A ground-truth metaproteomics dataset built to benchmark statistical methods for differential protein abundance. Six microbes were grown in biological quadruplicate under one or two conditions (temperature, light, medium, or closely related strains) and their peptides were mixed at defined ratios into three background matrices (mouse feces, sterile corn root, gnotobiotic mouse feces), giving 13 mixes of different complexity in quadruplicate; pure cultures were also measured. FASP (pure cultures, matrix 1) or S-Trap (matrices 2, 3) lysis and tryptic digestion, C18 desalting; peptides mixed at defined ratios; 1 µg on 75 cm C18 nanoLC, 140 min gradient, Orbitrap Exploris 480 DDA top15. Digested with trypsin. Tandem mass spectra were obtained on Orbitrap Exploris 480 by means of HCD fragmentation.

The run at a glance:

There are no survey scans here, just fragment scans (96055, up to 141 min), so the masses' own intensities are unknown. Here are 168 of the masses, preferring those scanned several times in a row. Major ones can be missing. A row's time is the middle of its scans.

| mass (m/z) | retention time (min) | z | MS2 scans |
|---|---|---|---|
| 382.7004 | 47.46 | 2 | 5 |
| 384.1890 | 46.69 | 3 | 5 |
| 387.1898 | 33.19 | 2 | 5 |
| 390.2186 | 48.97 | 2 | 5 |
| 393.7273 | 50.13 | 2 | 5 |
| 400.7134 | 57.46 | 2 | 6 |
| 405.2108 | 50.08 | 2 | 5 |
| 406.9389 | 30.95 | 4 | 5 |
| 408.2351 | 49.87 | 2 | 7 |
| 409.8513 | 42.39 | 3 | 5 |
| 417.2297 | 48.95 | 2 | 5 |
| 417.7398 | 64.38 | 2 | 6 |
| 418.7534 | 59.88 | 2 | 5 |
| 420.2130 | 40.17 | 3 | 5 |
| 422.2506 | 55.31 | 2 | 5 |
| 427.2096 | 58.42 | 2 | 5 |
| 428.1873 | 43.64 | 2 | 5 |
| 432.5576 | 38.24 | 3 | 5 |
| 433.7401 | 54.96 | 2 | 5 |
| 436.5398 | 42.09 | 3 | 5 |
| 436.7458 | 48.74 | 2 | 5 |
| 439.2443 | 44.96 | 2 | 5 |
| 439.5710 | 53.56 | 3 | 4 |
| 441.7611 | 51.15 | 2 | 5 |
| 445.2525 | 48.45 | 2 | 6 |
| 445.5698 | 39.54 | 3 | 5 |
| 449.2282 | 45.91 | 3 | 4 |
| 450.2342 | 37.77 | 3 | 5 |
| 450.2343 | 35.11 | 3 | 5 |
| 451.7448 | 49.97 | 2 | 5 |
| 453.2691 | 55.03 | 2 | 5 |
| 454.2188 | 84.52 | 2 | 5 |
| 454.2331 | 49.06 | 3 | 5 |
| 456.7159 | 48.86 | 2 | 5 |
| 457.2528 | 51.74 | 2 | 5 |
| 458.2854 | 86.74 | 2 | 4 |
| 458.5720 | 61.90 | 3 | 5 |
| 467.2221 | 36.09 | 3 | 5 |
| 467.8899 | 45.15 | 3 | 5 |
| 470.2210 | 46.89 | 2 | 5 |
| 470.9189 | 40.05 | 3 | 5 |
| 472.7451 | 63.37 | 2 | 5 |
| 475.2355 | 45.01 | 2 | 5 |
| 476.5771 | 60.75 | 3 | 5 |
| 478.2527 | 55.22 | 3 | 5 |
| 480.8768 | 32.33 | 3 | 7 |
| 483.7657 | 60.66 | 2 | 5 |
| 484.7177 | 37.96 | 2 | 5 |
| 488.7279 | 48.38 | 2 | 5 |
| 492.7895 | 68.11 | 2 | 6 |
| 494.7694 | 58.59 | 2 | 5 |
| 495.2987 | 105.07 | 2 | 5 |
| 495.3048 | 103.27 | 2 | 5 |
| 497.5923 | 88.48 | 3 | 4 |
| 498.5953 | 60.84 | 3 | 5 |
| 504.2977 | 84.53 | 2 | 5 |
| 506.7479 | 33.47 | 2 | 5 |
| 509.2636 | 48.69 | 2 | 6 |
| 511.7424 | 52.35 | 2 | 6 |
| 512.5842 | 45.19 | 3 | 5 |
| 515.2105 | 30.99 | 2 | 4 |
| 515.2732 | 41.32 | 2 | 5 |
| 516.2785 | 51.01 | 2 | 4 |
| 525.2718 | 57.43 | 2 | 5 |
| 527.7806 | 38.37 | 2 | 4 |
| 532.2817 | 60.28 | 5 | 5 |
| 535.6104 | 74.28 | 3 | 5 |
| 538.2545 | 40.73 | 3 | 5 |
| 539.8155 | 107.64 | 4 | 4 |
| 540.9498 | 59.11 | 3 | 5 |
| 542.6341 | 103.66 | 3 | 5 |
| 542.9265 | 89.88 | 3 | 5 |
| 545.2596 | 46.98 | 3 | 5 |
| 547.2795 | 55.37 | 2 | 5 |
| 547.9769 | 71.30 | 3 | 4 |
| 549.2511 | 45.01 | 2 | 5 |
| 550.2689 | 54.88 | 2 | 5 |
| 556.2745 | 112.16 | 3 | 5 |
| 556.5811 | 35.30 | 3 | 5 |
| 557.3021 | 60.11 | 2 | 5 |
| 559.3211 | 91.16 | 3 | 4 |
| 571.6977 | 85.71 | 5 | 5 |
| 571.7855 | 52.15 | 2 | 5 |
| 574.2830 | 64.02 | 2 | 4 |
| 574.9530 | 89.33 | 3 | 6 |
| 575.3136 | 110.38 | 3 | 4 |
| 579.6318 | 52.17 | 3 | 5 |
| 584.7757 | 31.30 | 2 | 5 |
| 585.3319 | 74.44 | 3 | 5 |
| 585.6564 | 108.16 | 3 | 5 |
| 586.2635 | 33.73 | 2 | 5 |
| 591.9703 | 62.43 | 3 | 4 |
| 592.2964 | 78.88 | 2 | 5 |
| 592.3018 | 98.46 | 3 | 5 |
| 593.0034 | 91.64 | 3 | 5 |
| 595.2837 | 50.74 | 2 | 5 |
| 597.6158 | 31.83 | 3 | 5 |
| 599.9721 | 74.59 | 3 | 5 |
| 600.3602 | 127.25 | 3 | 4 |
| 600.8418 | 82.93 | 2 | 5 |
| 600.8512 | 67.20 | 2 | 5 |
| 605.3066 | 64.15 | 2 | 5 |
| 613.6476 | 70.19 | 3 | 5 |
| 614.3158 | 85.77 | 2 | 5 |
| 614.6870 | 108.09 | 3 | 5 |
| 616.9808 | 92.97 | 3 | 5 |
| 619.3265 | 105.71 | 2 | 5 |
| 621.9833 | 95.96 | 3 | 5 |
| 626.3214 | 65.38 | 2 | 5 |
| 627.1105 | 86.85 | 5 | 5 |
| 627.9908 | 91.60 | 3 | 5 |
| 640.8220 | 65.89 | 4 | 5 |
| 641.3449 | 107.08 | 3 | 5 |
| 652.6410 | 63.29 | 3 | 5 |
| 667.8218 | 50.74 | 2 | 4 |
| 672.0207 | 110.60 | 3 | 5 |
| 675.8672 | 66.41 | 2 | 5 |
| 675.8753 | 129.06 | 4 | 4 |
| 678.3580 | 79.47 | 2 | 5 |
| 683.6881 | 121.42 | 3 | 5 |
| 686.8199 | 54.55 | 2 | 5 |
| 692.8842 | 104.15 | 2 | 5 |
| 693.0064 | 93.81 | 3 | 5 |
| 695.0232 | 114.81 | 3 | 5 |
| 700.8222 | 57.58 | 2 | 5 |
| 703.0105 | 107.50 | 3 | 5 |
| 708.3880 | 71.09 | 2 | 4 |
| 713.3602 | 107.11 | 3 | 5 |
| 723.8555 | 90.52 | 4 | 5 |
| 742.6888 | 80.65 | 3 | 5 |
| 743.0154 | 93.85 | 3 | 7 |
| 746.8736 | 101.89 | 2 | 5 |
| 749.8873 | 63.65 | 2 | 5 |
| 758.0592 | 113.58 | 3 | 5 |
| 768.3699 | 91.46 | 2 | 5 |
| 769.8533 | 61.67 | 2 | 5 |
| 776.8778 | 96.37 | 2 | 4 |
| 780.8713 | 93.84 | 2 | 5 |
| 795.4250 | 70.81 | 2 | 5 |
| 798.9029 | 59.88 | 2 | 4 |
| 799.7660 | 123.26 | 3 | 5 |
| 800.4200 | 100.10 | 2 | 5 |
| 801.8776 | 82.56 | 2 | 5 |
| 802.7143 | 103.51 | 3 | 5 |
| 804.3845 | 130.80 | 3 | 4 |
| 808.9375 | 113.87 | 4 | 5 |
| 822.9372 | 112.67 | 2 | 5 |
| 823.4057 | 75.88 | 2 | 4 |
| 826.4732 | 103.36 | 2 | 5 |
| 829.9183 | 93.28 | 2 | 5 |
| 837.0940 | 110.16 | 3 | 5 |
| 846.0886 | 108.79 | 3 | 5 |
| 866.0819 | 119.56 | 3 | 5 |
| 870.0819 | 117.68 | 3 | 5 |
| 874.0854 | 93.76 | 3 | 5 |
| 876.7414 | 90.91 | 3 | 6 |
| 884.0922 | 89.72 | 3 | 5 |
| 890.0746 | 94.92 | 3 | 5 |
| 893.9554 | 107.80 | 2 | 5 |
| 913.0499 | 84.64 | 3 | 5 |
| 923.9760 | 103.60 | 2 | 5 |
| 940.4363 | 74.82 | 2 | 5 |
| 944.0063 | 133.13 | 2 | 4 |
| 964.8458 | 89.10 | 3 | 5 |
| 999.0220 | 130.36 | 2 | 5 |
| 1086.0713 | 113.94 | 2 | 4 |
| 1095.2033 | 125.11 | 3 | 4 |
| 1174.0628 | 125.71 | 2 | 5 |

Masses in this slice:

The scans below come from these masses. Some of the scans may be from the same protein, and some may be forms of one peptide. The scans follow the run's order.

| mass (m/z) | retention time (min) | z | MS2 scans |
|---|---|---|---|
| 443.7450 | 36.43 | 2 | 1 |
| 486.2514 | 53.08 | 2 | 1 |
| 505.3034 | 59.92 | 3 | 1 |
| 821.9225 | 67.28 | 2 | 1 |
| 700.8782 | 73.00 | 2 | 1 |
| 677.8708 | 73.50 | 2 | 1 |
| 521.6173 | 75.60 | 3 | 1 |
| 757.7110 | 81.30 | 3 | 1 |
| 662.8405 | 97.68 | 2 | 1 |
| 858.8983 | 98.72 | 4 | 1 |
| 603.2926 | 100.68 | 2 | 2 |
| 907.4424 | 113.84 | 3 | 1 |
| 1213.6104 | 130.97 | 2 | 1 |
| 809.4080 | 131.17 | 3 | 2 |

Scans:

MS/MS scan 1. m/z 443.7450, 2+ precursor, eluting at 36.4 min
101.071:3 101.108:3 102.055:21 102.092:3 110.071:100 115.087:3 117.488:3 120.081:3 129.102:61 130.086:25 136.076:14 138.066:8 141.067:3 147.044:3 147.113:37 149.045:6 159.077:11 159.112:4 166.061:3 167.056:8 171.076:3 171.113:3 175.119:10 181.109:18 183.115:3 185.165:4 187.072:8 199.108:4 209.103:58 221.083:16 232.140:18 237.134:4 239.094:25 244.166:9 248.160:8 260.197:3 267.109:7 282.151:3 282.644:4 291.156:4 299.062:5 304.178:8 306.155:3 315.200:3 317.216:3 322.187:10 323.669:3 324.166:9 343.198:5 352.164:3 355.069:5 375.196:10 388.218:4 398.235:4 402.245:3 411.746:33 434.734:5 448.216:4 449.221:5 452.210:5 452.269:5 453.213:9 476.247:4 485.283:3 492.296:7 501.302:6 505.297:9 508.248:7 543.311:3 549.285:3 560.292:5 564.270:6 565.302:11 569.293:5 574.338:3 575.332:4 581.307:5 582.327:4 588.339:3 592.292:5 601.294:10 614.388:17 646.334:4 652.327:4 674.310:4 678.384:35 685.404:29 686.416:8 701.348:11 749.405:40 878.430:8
Annotated peaks: 147.11 (y1); 248.16 (y2); 565.30 (y5); 678.38 (y6); 209.10 (b2); 322.19 (b3); 492.30 (b5); 129.10 (y1-H2O); 130.09 (y1-NH3); 388.22 (y4-CH4SO); 501.30 (y5-CH4SO); 614.39 (y6-CH4SO); 304.18 (b3-H2O); 575.33 (b6-CH4SO); 181.11 (a2); 411.75 (p-CH4SO^2); 434.73 (p-H2O^2); 101.11 (immonium K); 110.07 (immonium H)
Top candidate: HALLGM(+15.99)TK
Confidence: 0.99
Protein: Short-chain dehydrogenase/oxidoreductase (RL4227, Q1MBG7, Rhizobium johnstonii)
Probable second peptide in the scan: KSVHEPM(+15.99)STGLK, charge 3, m/z 443.90; its peaks: 260.20 (y2); 315.20 (b3); 317.22 (y3); 505.30 (y5); 581.31 (b5); 878.43 (y8)

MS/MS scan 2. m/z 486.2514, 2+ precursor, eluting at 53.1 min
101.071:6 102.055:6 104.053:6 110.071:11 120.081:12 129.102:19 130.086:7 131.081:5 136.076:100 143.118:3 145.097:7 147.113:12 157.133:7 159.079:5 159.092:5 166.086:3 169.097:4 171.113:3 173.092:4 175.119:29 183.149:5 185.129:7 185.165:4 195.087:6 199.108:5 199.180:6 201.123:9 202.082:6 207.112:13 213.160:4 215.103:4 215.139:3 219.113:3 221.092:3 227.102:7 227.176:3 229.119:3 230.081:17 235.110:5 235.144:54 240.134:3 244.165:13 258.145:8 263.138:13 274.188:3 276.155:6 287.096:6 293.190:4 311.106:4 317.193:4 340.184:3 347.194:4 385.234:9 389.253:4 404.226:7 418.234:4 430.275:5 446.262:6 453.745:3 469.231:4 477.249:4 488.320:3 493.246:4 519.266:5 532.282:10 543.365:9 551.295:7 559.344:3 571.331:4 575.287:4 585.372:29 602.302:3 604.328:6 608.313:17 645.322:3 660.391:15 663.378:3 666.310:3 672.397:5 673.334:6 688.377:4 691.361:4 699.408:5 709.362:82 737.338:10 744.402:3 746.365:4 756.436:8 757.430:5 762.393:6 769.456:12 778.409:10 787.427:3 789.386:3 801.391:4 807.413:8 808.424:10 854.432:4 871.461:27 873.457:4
Annotated peaks: 175.12 (y1); 317.19 (y3); 404.23 (y4); 551.30 (y5); 276.16 (y5^2); 608.31 (y6); 709.36 (y7); 808.42 (y8); 263.14 (b2); 691.36 (y7-H2O); 235.14 (a2); 477.25 (p-H2O^2); 240.13 (internal VTG-H2O); 258.15 (internal VTG); 120.08 (immonium F); 136.08 (immonium Y)
Top candidate: YVTGFSAAR
Confidence: 0.99
Protein: Transmembrane protein (RL2395, Q1MGN4, Rhizobium johnstonii)

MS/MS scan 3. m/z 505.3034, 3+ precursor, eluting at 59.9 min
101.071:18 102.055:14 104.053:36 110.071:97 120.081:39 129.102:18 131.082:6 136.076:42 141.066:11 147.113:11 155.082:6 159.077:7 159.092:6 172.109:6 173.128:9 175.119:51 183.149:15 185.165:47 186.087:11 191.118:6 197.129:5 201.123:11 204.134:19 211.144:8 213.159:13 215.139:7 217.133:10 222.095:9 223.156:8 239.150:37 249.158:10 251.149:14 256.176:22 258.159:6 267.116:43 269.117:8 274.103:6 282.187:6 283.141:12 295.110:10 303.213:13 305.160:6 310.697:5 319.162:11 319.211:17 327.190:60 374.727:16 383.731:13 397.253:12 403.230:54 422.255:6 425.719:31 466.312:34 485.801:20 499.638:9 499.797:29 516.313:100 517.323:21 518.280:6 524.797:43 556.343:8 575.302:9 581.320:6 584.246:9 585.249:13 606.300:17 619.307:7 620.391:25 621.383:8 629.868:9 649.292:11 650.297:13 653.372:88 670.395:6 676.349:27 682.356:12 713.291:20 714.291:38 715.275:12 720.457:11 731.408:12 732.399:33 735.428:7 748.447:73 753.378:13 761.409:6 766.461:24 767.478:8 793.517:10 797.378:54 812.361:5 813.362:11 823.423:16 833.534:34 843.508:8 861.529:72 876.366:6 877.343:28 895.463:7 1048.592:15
Annotated peaks: 175.12 (y1); 403.23 (y3); 516.31 (y4); 653.37 (y5); 327.19 (y5^2); 766.46 (y6); 383.73 (y6^2); 1048.59 (y9); 524.80 (y9^2); 629.87 (y11^2); 256.18 (b2); 466.31 (b4); 282.19 (b5^2); 620.39 (b6); 310.70 (b6^2); 748.45 (b7); 374.73 (b7^2); 861.53 (b8); 499.80 (b9^2); 556.34 (b10^2); 670.40 (b12^2); 239.15 (b2-NH3); 120.08 (b2-NH3^2); 833.53 (a8); 155.08 (internal PG); 183.15 (internal PL-CO); 185.17 (internal IV-CO); 211.14 (internal PL); 213.16 (internal IV); 223.16 (internal LH-CO); 251.15 (internal LH); 283.14 (internal PGQ); 101.07 (immonium Q); 102.06 (immonium E); 110.07 (immonium H)
Top candidate: VRPLPGQLHIVER
Confidence: 0.99
Protein: AsnC family transcriptional regulatory protein (RL0344, Q1MMG8, Rhizobium johnstonii)
Probable second peptide in the scan: GGAFTELEGK, charge 2, m/z 504.75; its peaks: 147.11 (y1); 186.09 (b3); 204.13 (y2); 575.30 (y5); 676.35 (y6); 823.42 (y7)

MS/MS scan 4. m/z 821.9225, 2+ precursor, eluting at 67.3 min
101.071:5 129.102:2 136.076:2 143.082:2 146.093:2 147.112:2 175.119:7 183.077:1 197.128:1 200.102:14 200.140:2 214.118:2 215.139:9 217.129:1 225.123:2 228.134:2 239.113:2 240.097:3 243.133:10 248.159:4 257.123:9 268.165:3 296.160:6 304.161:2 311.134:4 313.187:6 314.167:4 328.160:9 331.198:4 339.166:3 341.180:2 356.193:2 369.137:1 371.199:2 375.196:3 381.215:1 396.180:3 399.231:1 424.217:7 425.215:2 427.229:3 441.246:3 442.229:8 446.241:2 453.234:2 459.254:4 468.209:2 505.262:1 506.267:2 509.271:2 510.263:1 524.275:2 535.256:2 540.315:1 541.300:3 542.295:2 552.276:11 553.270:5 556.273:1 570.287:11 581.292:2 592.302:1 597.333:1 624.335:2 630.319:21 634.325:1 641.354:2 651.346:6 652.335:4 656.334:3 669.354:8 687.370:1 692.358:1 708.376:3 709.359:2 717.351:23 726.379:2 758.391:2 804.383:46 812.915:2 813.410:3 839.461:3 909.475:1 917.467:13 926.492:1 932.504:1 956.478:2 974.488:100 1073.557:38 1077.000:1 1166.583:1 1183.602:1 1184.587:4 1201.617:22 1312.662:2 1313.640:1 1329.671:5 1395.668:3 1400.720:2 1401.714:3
Annotated peaks: 175.12 (y1); 304.16 (y2); 375.20 (y3); 630.32 (y6); 717.35 (y7); 804.38 (y8); 917.47 (y9); 974.49 (y10); 1073.56 (y11); 1201.62 (y12); 1329.67 (y13); 1400.72 (y14); 243.13 (b2); 314.17 (b3); 442.23 (b4); 570.29 (b5); 669.35 (b6); 726.38 (b7); 839.46 (b8); 926.49 (b9); 956.48 (y10-H2O); 1183.60 (y12-H2O); 1184.59 (y12-NH3); 592.30 (y12-H2O^2); 656.33 (y13-H2O^2); 225.12 (b2-H2O); 296.16 (b3-H2O); 424.22 (b4-H2O); 552.28 (b5-H2O); 651.35 (b6-H2O); 652.34 (b6-NH3); 909.48 (b9-NH3); 215.14 (a2); 542.30 (a5); 812.92 (p-H2O^2); 813.41 (p-NH3^2); 143.08 (internal AA); 200.10 (internal AQ); 200.14 (internal QV-CO); 228.13 (internal QV); 257.12 (internal QQ); 313.19 (internal LAQ); 328.16 (internal AQQ); 356.19 (internal QQV); 427.23 (internal AQQV); 441.25 (internal LAQQ); 101.07 (immonium Q); 1401.71 (y14 13C)
Top candidate: ELAQQVGLSSPSAAER
Confidence: 0.99
Protein: AsnC family transcriptional regulatory protein (RL0344, Q1MMG8, Rhizobium johnstonii)

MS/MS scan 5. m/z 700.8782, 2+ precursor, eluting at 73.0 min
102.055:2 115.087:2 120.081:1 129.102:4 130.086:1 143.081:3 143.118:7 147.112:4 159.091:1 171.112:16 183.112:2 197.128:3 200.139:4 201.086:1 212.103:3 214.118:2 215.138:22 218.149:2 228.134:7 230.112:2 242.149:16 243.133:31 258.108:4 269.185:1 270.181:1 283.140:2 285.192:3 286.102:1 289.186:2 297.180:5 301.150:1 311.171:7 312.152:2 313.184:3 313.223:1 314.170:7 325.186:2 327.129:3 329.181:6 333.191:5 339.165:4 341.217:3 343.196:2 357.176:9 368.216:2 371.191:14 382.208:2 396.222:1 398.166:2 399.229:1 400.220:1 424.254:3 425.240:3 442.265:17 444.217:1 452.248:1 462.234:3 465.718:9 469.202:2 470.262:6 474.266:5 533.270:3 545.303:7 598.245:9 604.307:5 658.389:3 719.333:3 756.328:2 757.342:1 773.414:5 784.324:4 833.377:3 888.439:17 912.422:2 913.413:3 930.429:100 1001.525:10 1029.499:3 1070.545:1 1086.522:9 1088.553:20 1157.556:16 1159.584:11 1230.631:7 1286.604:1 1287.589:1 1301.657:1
Annotated peaks: 147.11 (y1); 218.15 (y2); 289.19 (y3); 474.27 (y5); 545.30 (y6); 658.39 (y7); 773.41 (y8); 888.44 (y9); 1001.53 (y10); 1088.55 (y11); 1159.58 (y12); 1230.63 (y13); 1301.66 (y14); 171.11 (b2); 242.15 (b3); 313.18 (b4); 400.22 (b5); 129.10 (y1-H2O); 130.09 (y1-NH3); 200.14 (y2-H2O); 1070.55 (y11-H2O); 382.21 (b5-H2O); 143.12 (a2); 285.19 (a4); 212.10 (internal AAS-H2O); 214.12 (internal AAA); 230.11 (internal AAS); 301.15 (internal AAAS); 343.20 (internal AASL); 357.18 (internal DIAG)
Top candidate: VAAASLDDIAGQAAK
Confidence: 0.90
Protein: Transmembrane protein (RL2395, Q1MGN4, Rhizobium johnstonii)
Probable second peptide in the scan: LEAGVPNDAAEWK, charge 2, m/z 700.35; its peaks: 243.13 (b2); 314.17 (b3); 333.19 (y2); 371.19 (b4); 462.23 (y3); 470.26 (b5); 533.27 (y4); 604.31 (y5); 719.33 (y6); 833.38 (y7); 930.43 (y8); 1029.50 (y9); 1086.52 (y10); 1157.56 (y11); 1286.60 (y12)

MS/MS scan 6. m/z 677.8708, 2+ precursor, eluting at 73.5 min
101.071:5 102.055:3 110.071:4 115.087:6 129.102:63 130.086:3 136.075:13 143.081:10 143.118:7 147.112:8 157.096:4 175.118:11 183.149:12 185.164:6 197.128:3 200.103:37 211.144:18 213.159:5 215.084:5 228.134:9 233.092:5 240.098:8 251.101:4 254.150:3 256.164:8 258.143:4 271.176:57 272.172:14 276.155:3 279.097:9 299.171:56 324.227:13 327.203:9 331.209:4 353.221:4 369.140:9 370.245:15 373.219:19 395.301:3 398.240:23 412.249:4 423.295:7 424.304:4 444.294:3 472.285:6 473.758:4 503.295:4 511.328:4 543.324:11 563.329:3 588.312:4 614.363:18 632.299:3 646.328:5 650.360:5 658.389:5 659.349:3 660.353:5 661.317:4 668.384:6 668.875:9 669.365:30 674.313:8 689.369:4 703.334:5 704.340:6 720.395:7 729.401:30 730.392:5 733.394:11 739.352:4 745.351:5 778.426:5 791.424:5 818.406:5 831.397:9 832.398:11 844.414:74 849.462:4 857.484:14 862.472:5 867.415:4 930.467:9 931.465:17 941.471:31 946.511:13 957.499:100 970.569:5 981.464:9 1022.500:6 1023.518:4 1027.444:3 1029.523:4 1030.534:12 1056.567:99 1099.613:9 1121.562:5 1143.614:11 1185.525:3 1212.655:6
Annotated peaks: 175.12 (y1); 272.17 (y2); 373.22 (y3); 472.29 (y4); 543.32 (y5); 614.36 (y6); 844.41 (y8); 957.50 (y9); 1056.57 (y10); 1212.66 (y12); 143.08 (b2); 200.10 (b3); 299.17 (b4); 398.24 (b5); 511.33 (b6); 115.09 (a2); 271.18 (a4); 370.25 (a5); 129.10 (internal GV-CO); 157.10 (internal GV); 185.16 (internal VI-CO); 213.16 (internal VI); 228.13 (internal AGV); 256.16 (internal GVV); 327.20 (internal AGVV)
Top candidate: AAGVVIDDAAVTPR
Confidence: 0.99
Protein: Transmembrane protein (RL2395, Q1MGN4, Rhizobium johnstonii)
Probable second peptide in the scan: QQELQADVIGVR, charge 2, m/z 678.37; its peaks: 331.21 (y3); 444.29 (y4); 658.39 (y6); 857.48 (y8); 970.57 (y9); 1099.61 (y10)

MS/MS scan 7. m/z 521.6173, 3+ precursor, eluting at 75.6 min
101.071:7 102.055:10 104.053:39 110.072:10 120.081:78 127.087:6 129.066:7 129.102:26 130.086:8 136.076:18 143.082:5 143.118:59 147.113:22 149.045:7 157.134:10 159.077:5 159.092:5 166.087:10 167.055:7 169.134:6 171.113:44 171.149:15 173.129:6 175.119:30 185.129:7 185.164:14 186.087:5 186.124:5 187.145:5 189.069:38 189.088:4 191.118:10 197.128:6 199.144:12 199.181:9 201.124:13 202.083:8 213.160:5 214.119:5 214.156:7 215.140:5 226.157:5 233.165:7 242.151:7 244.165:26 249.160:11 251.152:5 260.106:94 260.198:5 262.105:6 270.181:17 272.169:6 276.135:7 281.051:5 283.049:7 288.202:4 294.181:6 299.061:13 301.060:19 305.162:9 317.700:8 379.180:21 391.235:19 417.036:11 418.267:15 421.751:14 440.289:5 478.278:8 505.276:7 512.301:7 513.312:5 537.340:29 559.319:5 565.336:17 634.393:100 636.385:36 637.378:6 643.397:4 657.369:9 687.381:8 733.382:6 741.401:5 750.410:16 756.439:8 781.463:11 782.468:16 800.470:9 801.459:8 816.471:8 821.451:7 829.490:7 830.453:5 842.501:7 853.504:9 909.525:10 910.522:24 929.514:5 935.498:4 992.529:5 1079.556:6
Annotated peaks: 147.11 (y1); 260.20 (y2); 418.27 (y4); 565.34 (y5); 750.41 (y7); 821.45 (y8); 935.50 (y9); 992.53 (y10); 1079.56 (y11); 171.11 (b2); 270.18 (b3); 741.40 (b8); 129.10 (y1-H2O); 130.09 (y1-NH3); 201.12 (y4-NH3^2); 733.38 (y7-NH3); 143.12 (a2); 120.08 (immonium F)
Top candidate: AVVVNSGNANAFTGLK with an M+1 precursor
Confidence: 0.90
Protein: Arginine biosynthesis bifunctional protein ArgJ (argJ, Q1MB99, Rhizobium johnstonii)
Probable second peptide in the scan: MGAFPPPVPK, charge 2, m/z 520.78; its peaks: 189.07 (b2); 244.17 (y2); 260.11 (b3); 440.29 (y4); 537.34 (y5); 634.39 (y6); 781.46 (y7); 909.53 (y9)

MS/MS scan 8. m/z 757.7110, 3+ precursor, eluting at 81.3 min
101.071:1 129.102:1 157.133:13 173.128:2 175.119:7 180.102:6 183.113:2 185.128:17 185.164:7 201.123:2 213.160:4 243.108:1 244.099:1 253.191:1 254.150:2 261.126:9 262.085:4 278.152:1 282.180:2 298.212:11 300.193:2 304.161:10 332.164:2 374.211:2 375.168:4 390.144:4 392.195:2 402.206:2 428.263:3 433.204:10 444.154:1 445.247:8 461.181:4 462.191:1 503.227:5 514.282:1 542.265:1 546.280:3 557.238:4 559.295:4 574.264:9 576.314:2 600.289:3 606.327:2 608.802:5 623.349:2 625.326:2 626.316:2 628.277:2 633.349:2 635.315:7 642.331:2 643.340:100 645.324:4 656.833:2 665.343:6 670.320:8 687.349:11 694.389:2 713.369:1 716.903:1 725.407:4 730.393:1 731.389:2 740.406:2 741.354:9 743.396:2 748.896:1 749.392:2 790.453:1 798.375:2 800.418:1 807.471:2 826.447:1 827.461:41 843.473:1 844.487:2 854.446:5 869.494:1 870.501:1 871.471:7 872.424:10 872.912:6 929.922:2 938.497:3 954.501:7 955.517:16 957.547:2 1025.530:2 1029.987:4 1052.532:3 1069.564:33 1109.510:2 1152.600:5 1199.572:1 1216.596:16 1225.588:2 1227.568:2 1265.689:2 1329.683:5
Annotated peaks: 175.12 (y1); 635.32 (y5); 1216.60 (y11); 608.80 (y11^2); 929.92 (y16^2); 1029.99 (y18^2); 213.16 (b2); 300.19 (b3); 392.20 (y3-NH3); 1199.57 (y11-NH3); 600.29 (y11-NH3^2); 282.18 (b3-H2O); 185.16 (a2); 101.07 (immonium Q)
Top candidate: VLSIDPNC(+57.02)RPGLAQDPEAYR
Confidence: 0.90
Protein: Fructokinase (pRL80080, Q1M9D7, Rhizobium johnstonii)
Probable second peptide in the scan: AIIM(+15.99)NQALPIEER, charge 2, m/z 757.41; its peaks: 185.13 (b2); 298.21 (b3); 304.16 (y2); 433.20 (y3); 445.25 (b4); 559.30 (b5); 643.34 (y5); 687.35 (b6); 827.46 (y7); 871.47 (b8); 955.52 (y8); 1069.56 (y9); 1329.68 (y11)

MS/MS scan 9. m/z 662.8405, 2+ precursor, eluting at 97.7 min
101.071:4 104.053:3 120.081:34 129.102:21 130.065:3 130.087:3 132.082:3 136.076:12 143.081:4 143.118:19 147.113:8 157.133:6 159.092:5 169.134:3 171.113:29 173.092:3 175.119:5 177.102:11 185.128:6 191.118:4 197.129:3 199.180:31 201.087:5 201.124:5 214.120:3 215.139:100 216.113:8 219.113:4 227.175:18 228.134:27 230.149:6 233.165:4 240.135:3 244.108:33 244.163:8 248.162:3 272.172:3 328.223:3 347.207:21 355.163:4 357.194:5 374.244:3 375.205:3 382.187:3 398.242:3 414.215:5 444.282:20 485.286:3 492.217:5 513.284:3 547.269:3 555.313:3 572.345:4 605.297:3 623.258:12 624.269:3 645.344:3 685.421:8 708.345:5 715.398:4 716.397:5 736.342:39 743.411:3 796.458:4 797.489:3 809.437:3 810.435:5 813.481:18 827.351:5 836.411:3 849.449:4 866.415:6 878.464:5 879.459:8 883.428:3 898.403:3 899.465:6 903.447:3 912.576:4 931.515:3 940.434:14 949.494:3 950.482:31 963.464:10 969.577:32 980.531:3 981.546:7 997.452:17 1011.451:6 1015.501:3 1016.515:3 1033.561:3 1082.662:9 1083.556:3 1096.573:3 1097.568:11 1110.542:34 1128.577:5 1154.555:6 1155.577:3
Annotated peaks: 175.12 (y1); 736.34 (y5); 849.45 (y6); 950.48 (y7); 1097.57 (y8); 228.13 (b2); 375.21 (b3); 899.47 (b7); 357.19 (b3-H2O); 101.07 (a1); 347.21 (a3); 120.08 (immonium F); 136.08 (immonium Y)
Top candidate: QVFTLFYHNR
Confidence: 0.55
Protein: DUF3872 domain-containing protein (GAN93_08065, A0A7J5JRE6, Bacteroides thetaiotaomicron), if the peptide is right
Probable second peptide in the scan: GWLGVQIQPVTK, charge 2, m/z 663.38; its peaks: 147.11 (y1); 244.11 (b2); 248.16 (y2); 414.22 (b4); 444.28 (y4); 513.28 (b5); 572.35 (y5); 685.42 (y6); 813.48 (y7); 969.58 (y9); 1082.66 (y10)

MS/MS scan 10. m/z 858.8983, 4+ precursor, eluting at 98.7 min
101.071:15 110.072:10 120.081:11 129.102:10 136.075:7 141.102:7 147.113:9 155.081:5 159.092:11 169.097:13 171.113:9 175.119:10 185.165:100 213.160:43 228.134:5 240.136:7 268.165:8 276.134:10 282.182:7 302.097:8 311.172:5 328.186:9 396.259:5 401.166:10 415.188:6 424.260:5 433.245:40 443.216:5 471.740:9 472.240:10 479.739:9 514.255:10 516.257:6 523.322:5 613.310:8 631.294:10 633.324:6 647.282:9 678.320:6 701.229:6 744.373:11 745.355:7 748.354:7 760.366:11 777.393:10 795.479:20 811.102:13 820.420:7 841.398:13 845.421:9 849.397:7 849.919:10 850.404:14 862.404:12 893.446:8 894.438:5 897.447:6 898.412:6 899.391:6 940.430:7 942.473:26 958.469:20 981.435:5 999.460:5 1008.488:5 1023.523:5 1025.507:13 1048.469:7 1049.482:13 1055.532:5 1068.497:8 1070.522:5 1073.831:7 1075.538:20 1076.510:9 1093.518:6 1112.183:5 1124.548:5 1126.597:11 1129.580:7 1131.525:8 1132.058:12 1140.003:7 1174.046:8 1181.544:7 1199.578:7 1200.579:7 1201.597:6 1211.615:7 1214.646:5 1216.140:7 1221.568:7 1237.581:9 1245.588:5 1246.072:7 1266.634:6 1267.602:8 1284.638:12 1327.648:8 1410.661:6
Annotated peaks: none made
Top candidate: unassigned
A peptide near this m/z would explain some peaks: VLDDAVGIDHGFM(+15.99)TTIHSYTGDQPTLDTMHK, charge 4, m/z 858.65; its peaks: 147.11 (y1); 213.16 (b2); 328.19 (b3); 443.22 (b4); 516.26 (y4); 744.37 (y6); 845.42 (y7); 942.47 (y8)

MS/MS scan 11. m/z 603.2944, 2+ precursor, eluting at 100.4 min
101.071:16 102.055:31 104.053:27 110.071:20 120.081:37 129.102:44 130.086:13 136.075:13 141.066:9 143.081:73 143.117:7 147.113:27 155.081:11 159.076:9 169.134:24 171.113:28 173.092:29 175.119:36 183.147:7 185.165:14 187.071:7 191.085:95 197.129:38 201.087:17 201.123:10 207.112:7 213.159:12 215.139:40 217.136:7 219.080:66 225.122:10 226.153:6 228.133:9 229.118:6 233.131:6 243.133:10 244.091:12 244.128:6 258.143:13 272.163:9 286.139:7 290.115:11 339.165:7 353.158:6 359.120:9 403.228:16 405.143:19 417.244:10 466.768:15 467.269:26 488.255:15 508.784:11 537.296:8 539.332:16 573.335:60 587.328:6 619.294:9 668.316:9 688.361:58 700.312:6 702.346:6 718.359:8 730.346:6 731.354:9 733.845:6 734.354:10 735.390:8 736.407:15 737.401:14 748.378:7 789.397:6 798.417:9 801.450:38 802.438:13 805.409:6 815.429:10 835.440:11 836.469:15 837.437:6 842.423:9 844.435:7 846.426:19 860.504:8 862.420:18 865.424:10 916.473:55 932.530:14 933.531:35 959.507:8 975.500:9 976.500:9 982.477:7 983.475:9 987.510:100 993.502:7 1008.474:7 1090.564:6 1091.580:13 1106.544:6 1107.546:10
Annotated peaks: 175.12 (y1); 403.23 (y3); 573.34 (y5); 688.36 (y6); 801.45 (y7); 916.47 (y8); 987.51 (y9); 219.08 (b2); 290.12 (b3); 405.14 (b4); 191.09 (a2); 286.14 (internal LDG); 104.05 (immonium M)
Top candidate: SMADLDGILDR
Confidence: 0.99
Protein: AsnC family transcriptional regulatory protein (RL0344, Q1MMG8, Rhizobium johnstonii)

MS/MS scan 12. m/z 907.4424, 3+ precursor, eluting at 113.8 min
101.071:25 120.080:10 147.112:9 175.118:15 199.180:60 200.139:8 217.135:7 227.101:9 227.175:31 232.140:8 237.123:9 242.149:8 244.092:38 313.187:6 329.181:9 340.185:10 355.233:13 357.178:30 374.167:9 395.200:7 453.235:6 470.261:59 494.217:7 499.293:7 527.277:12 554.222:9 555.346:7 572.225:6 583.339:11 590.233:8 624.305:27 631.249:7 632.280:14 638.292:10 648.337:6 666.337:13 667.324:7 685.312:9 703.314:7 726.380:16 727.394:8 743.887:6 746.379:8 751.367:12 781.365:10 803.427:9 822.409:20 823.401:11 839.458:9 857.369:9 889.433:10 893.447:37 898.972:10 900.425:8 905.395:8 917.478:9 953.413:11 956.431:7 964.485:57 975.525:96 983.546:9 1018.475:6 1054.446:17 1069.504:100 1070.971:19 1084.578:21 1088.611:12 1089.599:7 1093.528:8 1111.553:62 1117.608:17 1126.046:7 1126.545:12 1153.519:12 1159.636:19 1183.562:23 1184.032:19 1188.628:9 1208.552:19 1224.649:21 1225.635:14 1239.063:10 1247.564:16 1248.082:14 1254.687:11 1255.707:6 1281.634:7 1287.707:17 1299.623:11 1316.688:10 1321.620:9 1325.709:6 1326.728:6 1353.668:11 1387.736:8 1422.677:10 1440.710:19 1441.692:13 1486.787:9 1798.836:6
Annotated peaks: 175.12 (y1); 666.34 (y5); 781.37 (y6); 953.41 (y8); 1054.45 (y9); 1153.52 (y10); 1281.63 (y11); 1798.84 (y15); 1069.50 (y18^2); 1126.05 (y19^2); 1183.56 (y20^2); 1247.56 (y21^2); 227.18 (b2); 355.23 (b3); 470.26 (b4); 583.34 (b5); 1239.06 (y21-NH3^2); 453.24 (b4-NH3); 1422.68 (b12-NH3); 199.18 (a2); 555.35 (a5); 340.19 (internal IPE); 357.18 (internal IQD); 101.07 (immonium Q); 120.08 (immonium F); 1126.55 (y19^2 13C)
Top candidate: IIQDIPEIIEC(+57.02)DKVTGDDC(+57.02)FIAR
Confidence: 0.99
Protein: AsnC family transcriptional regulatory protein (RL0344, Q1MMG8, Rhizobium johnstonii)
Probable second peptide in the scan: GSASASEIFAAAIQDYGR, charge 2, m/z 907.44; its peaks: 232.14 (y2); 374.17 (b5); 395.20 (y3); 638.29 (y5); 751.37 (y6); 822.41 (y7); 893.45 (y8); 964.49 (y9); 1111.55 (y10); 1353.67 (y12); 1440.71 (y13)

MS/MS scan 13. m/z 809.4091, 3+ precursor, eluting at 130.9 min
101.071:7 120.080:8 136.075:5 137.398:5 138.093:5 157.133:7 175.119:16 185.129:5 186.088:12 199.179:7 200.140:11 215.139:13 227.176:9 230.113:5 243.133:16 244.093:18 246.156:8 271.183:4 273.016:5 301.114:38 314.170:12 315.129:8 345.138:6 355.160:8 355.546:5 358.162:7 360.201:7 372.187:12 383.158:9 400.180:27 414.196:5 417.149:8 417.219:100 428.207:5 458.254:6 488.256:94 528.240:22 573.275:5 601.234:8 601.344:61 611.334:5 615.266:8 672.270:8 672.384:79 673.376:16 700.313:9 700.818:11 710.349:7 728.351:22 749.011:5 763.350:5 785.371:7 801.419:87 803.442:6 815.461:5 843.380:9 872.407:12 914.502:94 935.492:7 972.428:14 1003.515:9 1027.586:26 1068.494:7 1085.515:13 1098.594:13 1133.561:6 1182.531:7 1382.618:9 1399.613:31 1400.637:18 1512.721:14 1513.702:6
Annotated peaks: 175.12 (y1); 246.16 (y2); 360.20 (y3); 417.22 (y4); 488.26 (y5); 601.34 (y6); 672.38 (y7); 801.42 (y8); 914.50 (y9); 1027.59 (y10); 186.09 (b2); 301.11 (b3); 400.18 (b4); 528.24 (b5); 615.27 (b6); 728.35 (b7); 843.38 (b8); 972.43 (b9); 1085.52 (b10); 1399.61 (b13); 1512.72 (b14); 383.16 (b4-NH3); 710.35 (b7-H2O); 1068.49 (b10-NH3); 1182.53 (b11-H2O); 1382.62 (b13-NH3); 372.19 (a4); 157.13 (internal AI-CO); 185.13 (internal AI); 199.18 (internal IL-CO); 215.14 (internal EI-CO); 227.18 (internal IL); 243.13 (internal EI); 244.09 (internal DQ); 314.17 (internal LEA); 315.13 (internal DQA); 358.16 (internal LDE); 101.07 (immonium Q)
Top candidate: ANDVQSLDEIDQAILEALAGNAR
Confidence: 0.65
Alternatives: ANDVQSIDEIDQAILEALAGNAR (0.35)
Protein: AsnC family transcriptional regulatory protein (RL0344, Q1MMG8, Rhizobium johnstonii)

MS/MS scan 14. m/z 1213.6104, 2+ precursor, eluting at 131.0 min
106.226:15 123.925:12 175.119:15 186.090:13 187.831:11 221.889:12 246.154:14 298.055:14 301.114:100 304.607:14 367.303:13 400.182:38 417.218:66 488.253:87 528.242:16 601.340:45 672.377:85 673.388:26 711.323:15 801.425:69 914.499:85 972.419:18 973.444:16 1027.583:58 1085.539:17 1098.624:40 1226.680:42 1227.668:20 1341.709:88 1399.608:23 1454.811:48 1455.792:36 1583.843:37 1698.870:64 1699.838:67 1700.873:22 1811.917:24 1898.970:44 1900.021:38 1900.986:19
Annotated peaks: 175.12 (y1); 246.15 (y2); 417.22 (y4); 488.25 (y5); 601.34 (y6); 672.38 (y7); 801.43 (y8); 914.50 (y9); 1027.58 (y10); 1098.62 (y11); 1226.68 (y12); 1341.71 (y13); 1454.81 (y14); 1583.84 (y15); 1698.87 (y16); 1811.92 (y17); 1898.97 (y18); 186.09 (b2); 301.11 (b3); 400.18 (b4); 528.24 (b5); 972.42 (b9); 1399.61 (b13); 711.32 (b7-NH3)
Top candidate: ANDVQSLDEIDQAILEALAGNAR
Confidence: 0.65
Alternatives: ANDVQSIDEIDQAILEALAGNAR (0.35)
Protein: AsnC family transcriptional regulatory protein (RL0344, Q1MMG8, Rhizobium johnstonii)

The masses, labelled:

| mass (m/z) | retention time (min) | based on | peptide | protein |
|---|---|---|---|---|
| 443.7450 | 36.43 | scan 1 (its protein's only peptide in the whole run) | HALLGM(+15.99)TK | Short-chain dehydrogenase/oxidoreductase (Q1MBG7) (rests on one peptide) |
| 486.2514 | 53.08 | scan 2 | YVTGFSAAR | Transmembrane protein (Q1MGN4) |
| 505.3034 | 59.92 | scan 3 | VRPLPGQLHIVER | AsnC family transcriptional regulatory protein (Q1MMG8) |
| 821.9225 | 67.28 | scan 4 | ELAQQVGLSSPSAAER | AsnC family transcriptional regulatory protein (Q1MMG8) |
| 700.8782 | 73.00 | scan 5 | VAAASLDDIAGQAAK | Transmembrane protein (Q1MGN4) |
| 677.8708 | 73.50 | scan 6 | AAGVVIDDAAVTPR | Transmembrane protein (Q1MGN4) |
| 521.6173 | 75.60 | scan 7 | AVVVNSGNANAFTGLK with an M+1 precursor | argJ |
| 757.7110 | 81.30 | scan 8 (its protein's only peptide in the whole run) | VLSIDPNC(+57.02)RPGLAQDPEAYR | Fructokinase (Q1M9D7) (rests on one peptide) |
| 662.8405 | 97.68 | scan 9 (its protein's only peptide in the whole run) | QVFTLFYHNR (uncertain) | DUF3872 domain-containing protein (A0A7J5JRE6), if the peptide is right (rests on one peptide) |
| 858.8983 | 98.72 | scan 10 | no label | - |
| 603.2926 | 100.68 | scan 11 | SMADLDGILDR | AsnC family transcriptional regulatory protein (Q1MMG8) |
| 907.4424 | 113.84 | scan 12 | IIQDIPEIIEC(+57.02)DKVTGDDC(+57.02)FIAR | AsnC family transcriptional regulatory protein (Q1MMG8) |
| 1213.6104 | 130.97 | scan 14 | ANDVQSLDEIDQAILEALAGNAR (I or L uncertain) | AsnC family transcriptional regulatory protein (Q1MMG8) |
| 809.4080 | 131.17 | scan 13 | ANDVQSLDEIDQAILEALAGNAR (I or L uncertain) | AsnC family transcriptional regulatory protein (Q1MMG8) |

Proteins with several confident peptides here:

- Scans 2, 5 and 6: 3 peptides of Transmembrane protein (RL2395, Q1MGN4, Rhizobium johnstonii). These scans cover residues 18-32 and 37-59 of its 338 residues.
- Scans 3, 4, 11, 12, 13 and 14: 5 peptides of AsnC family transcriptional regulatory protein (RL0344, Q1MMG8, Rhizobium johnstonii). These scans cover residues 2-24, 29-44, 76-111 and 116-126 of its 154 residues.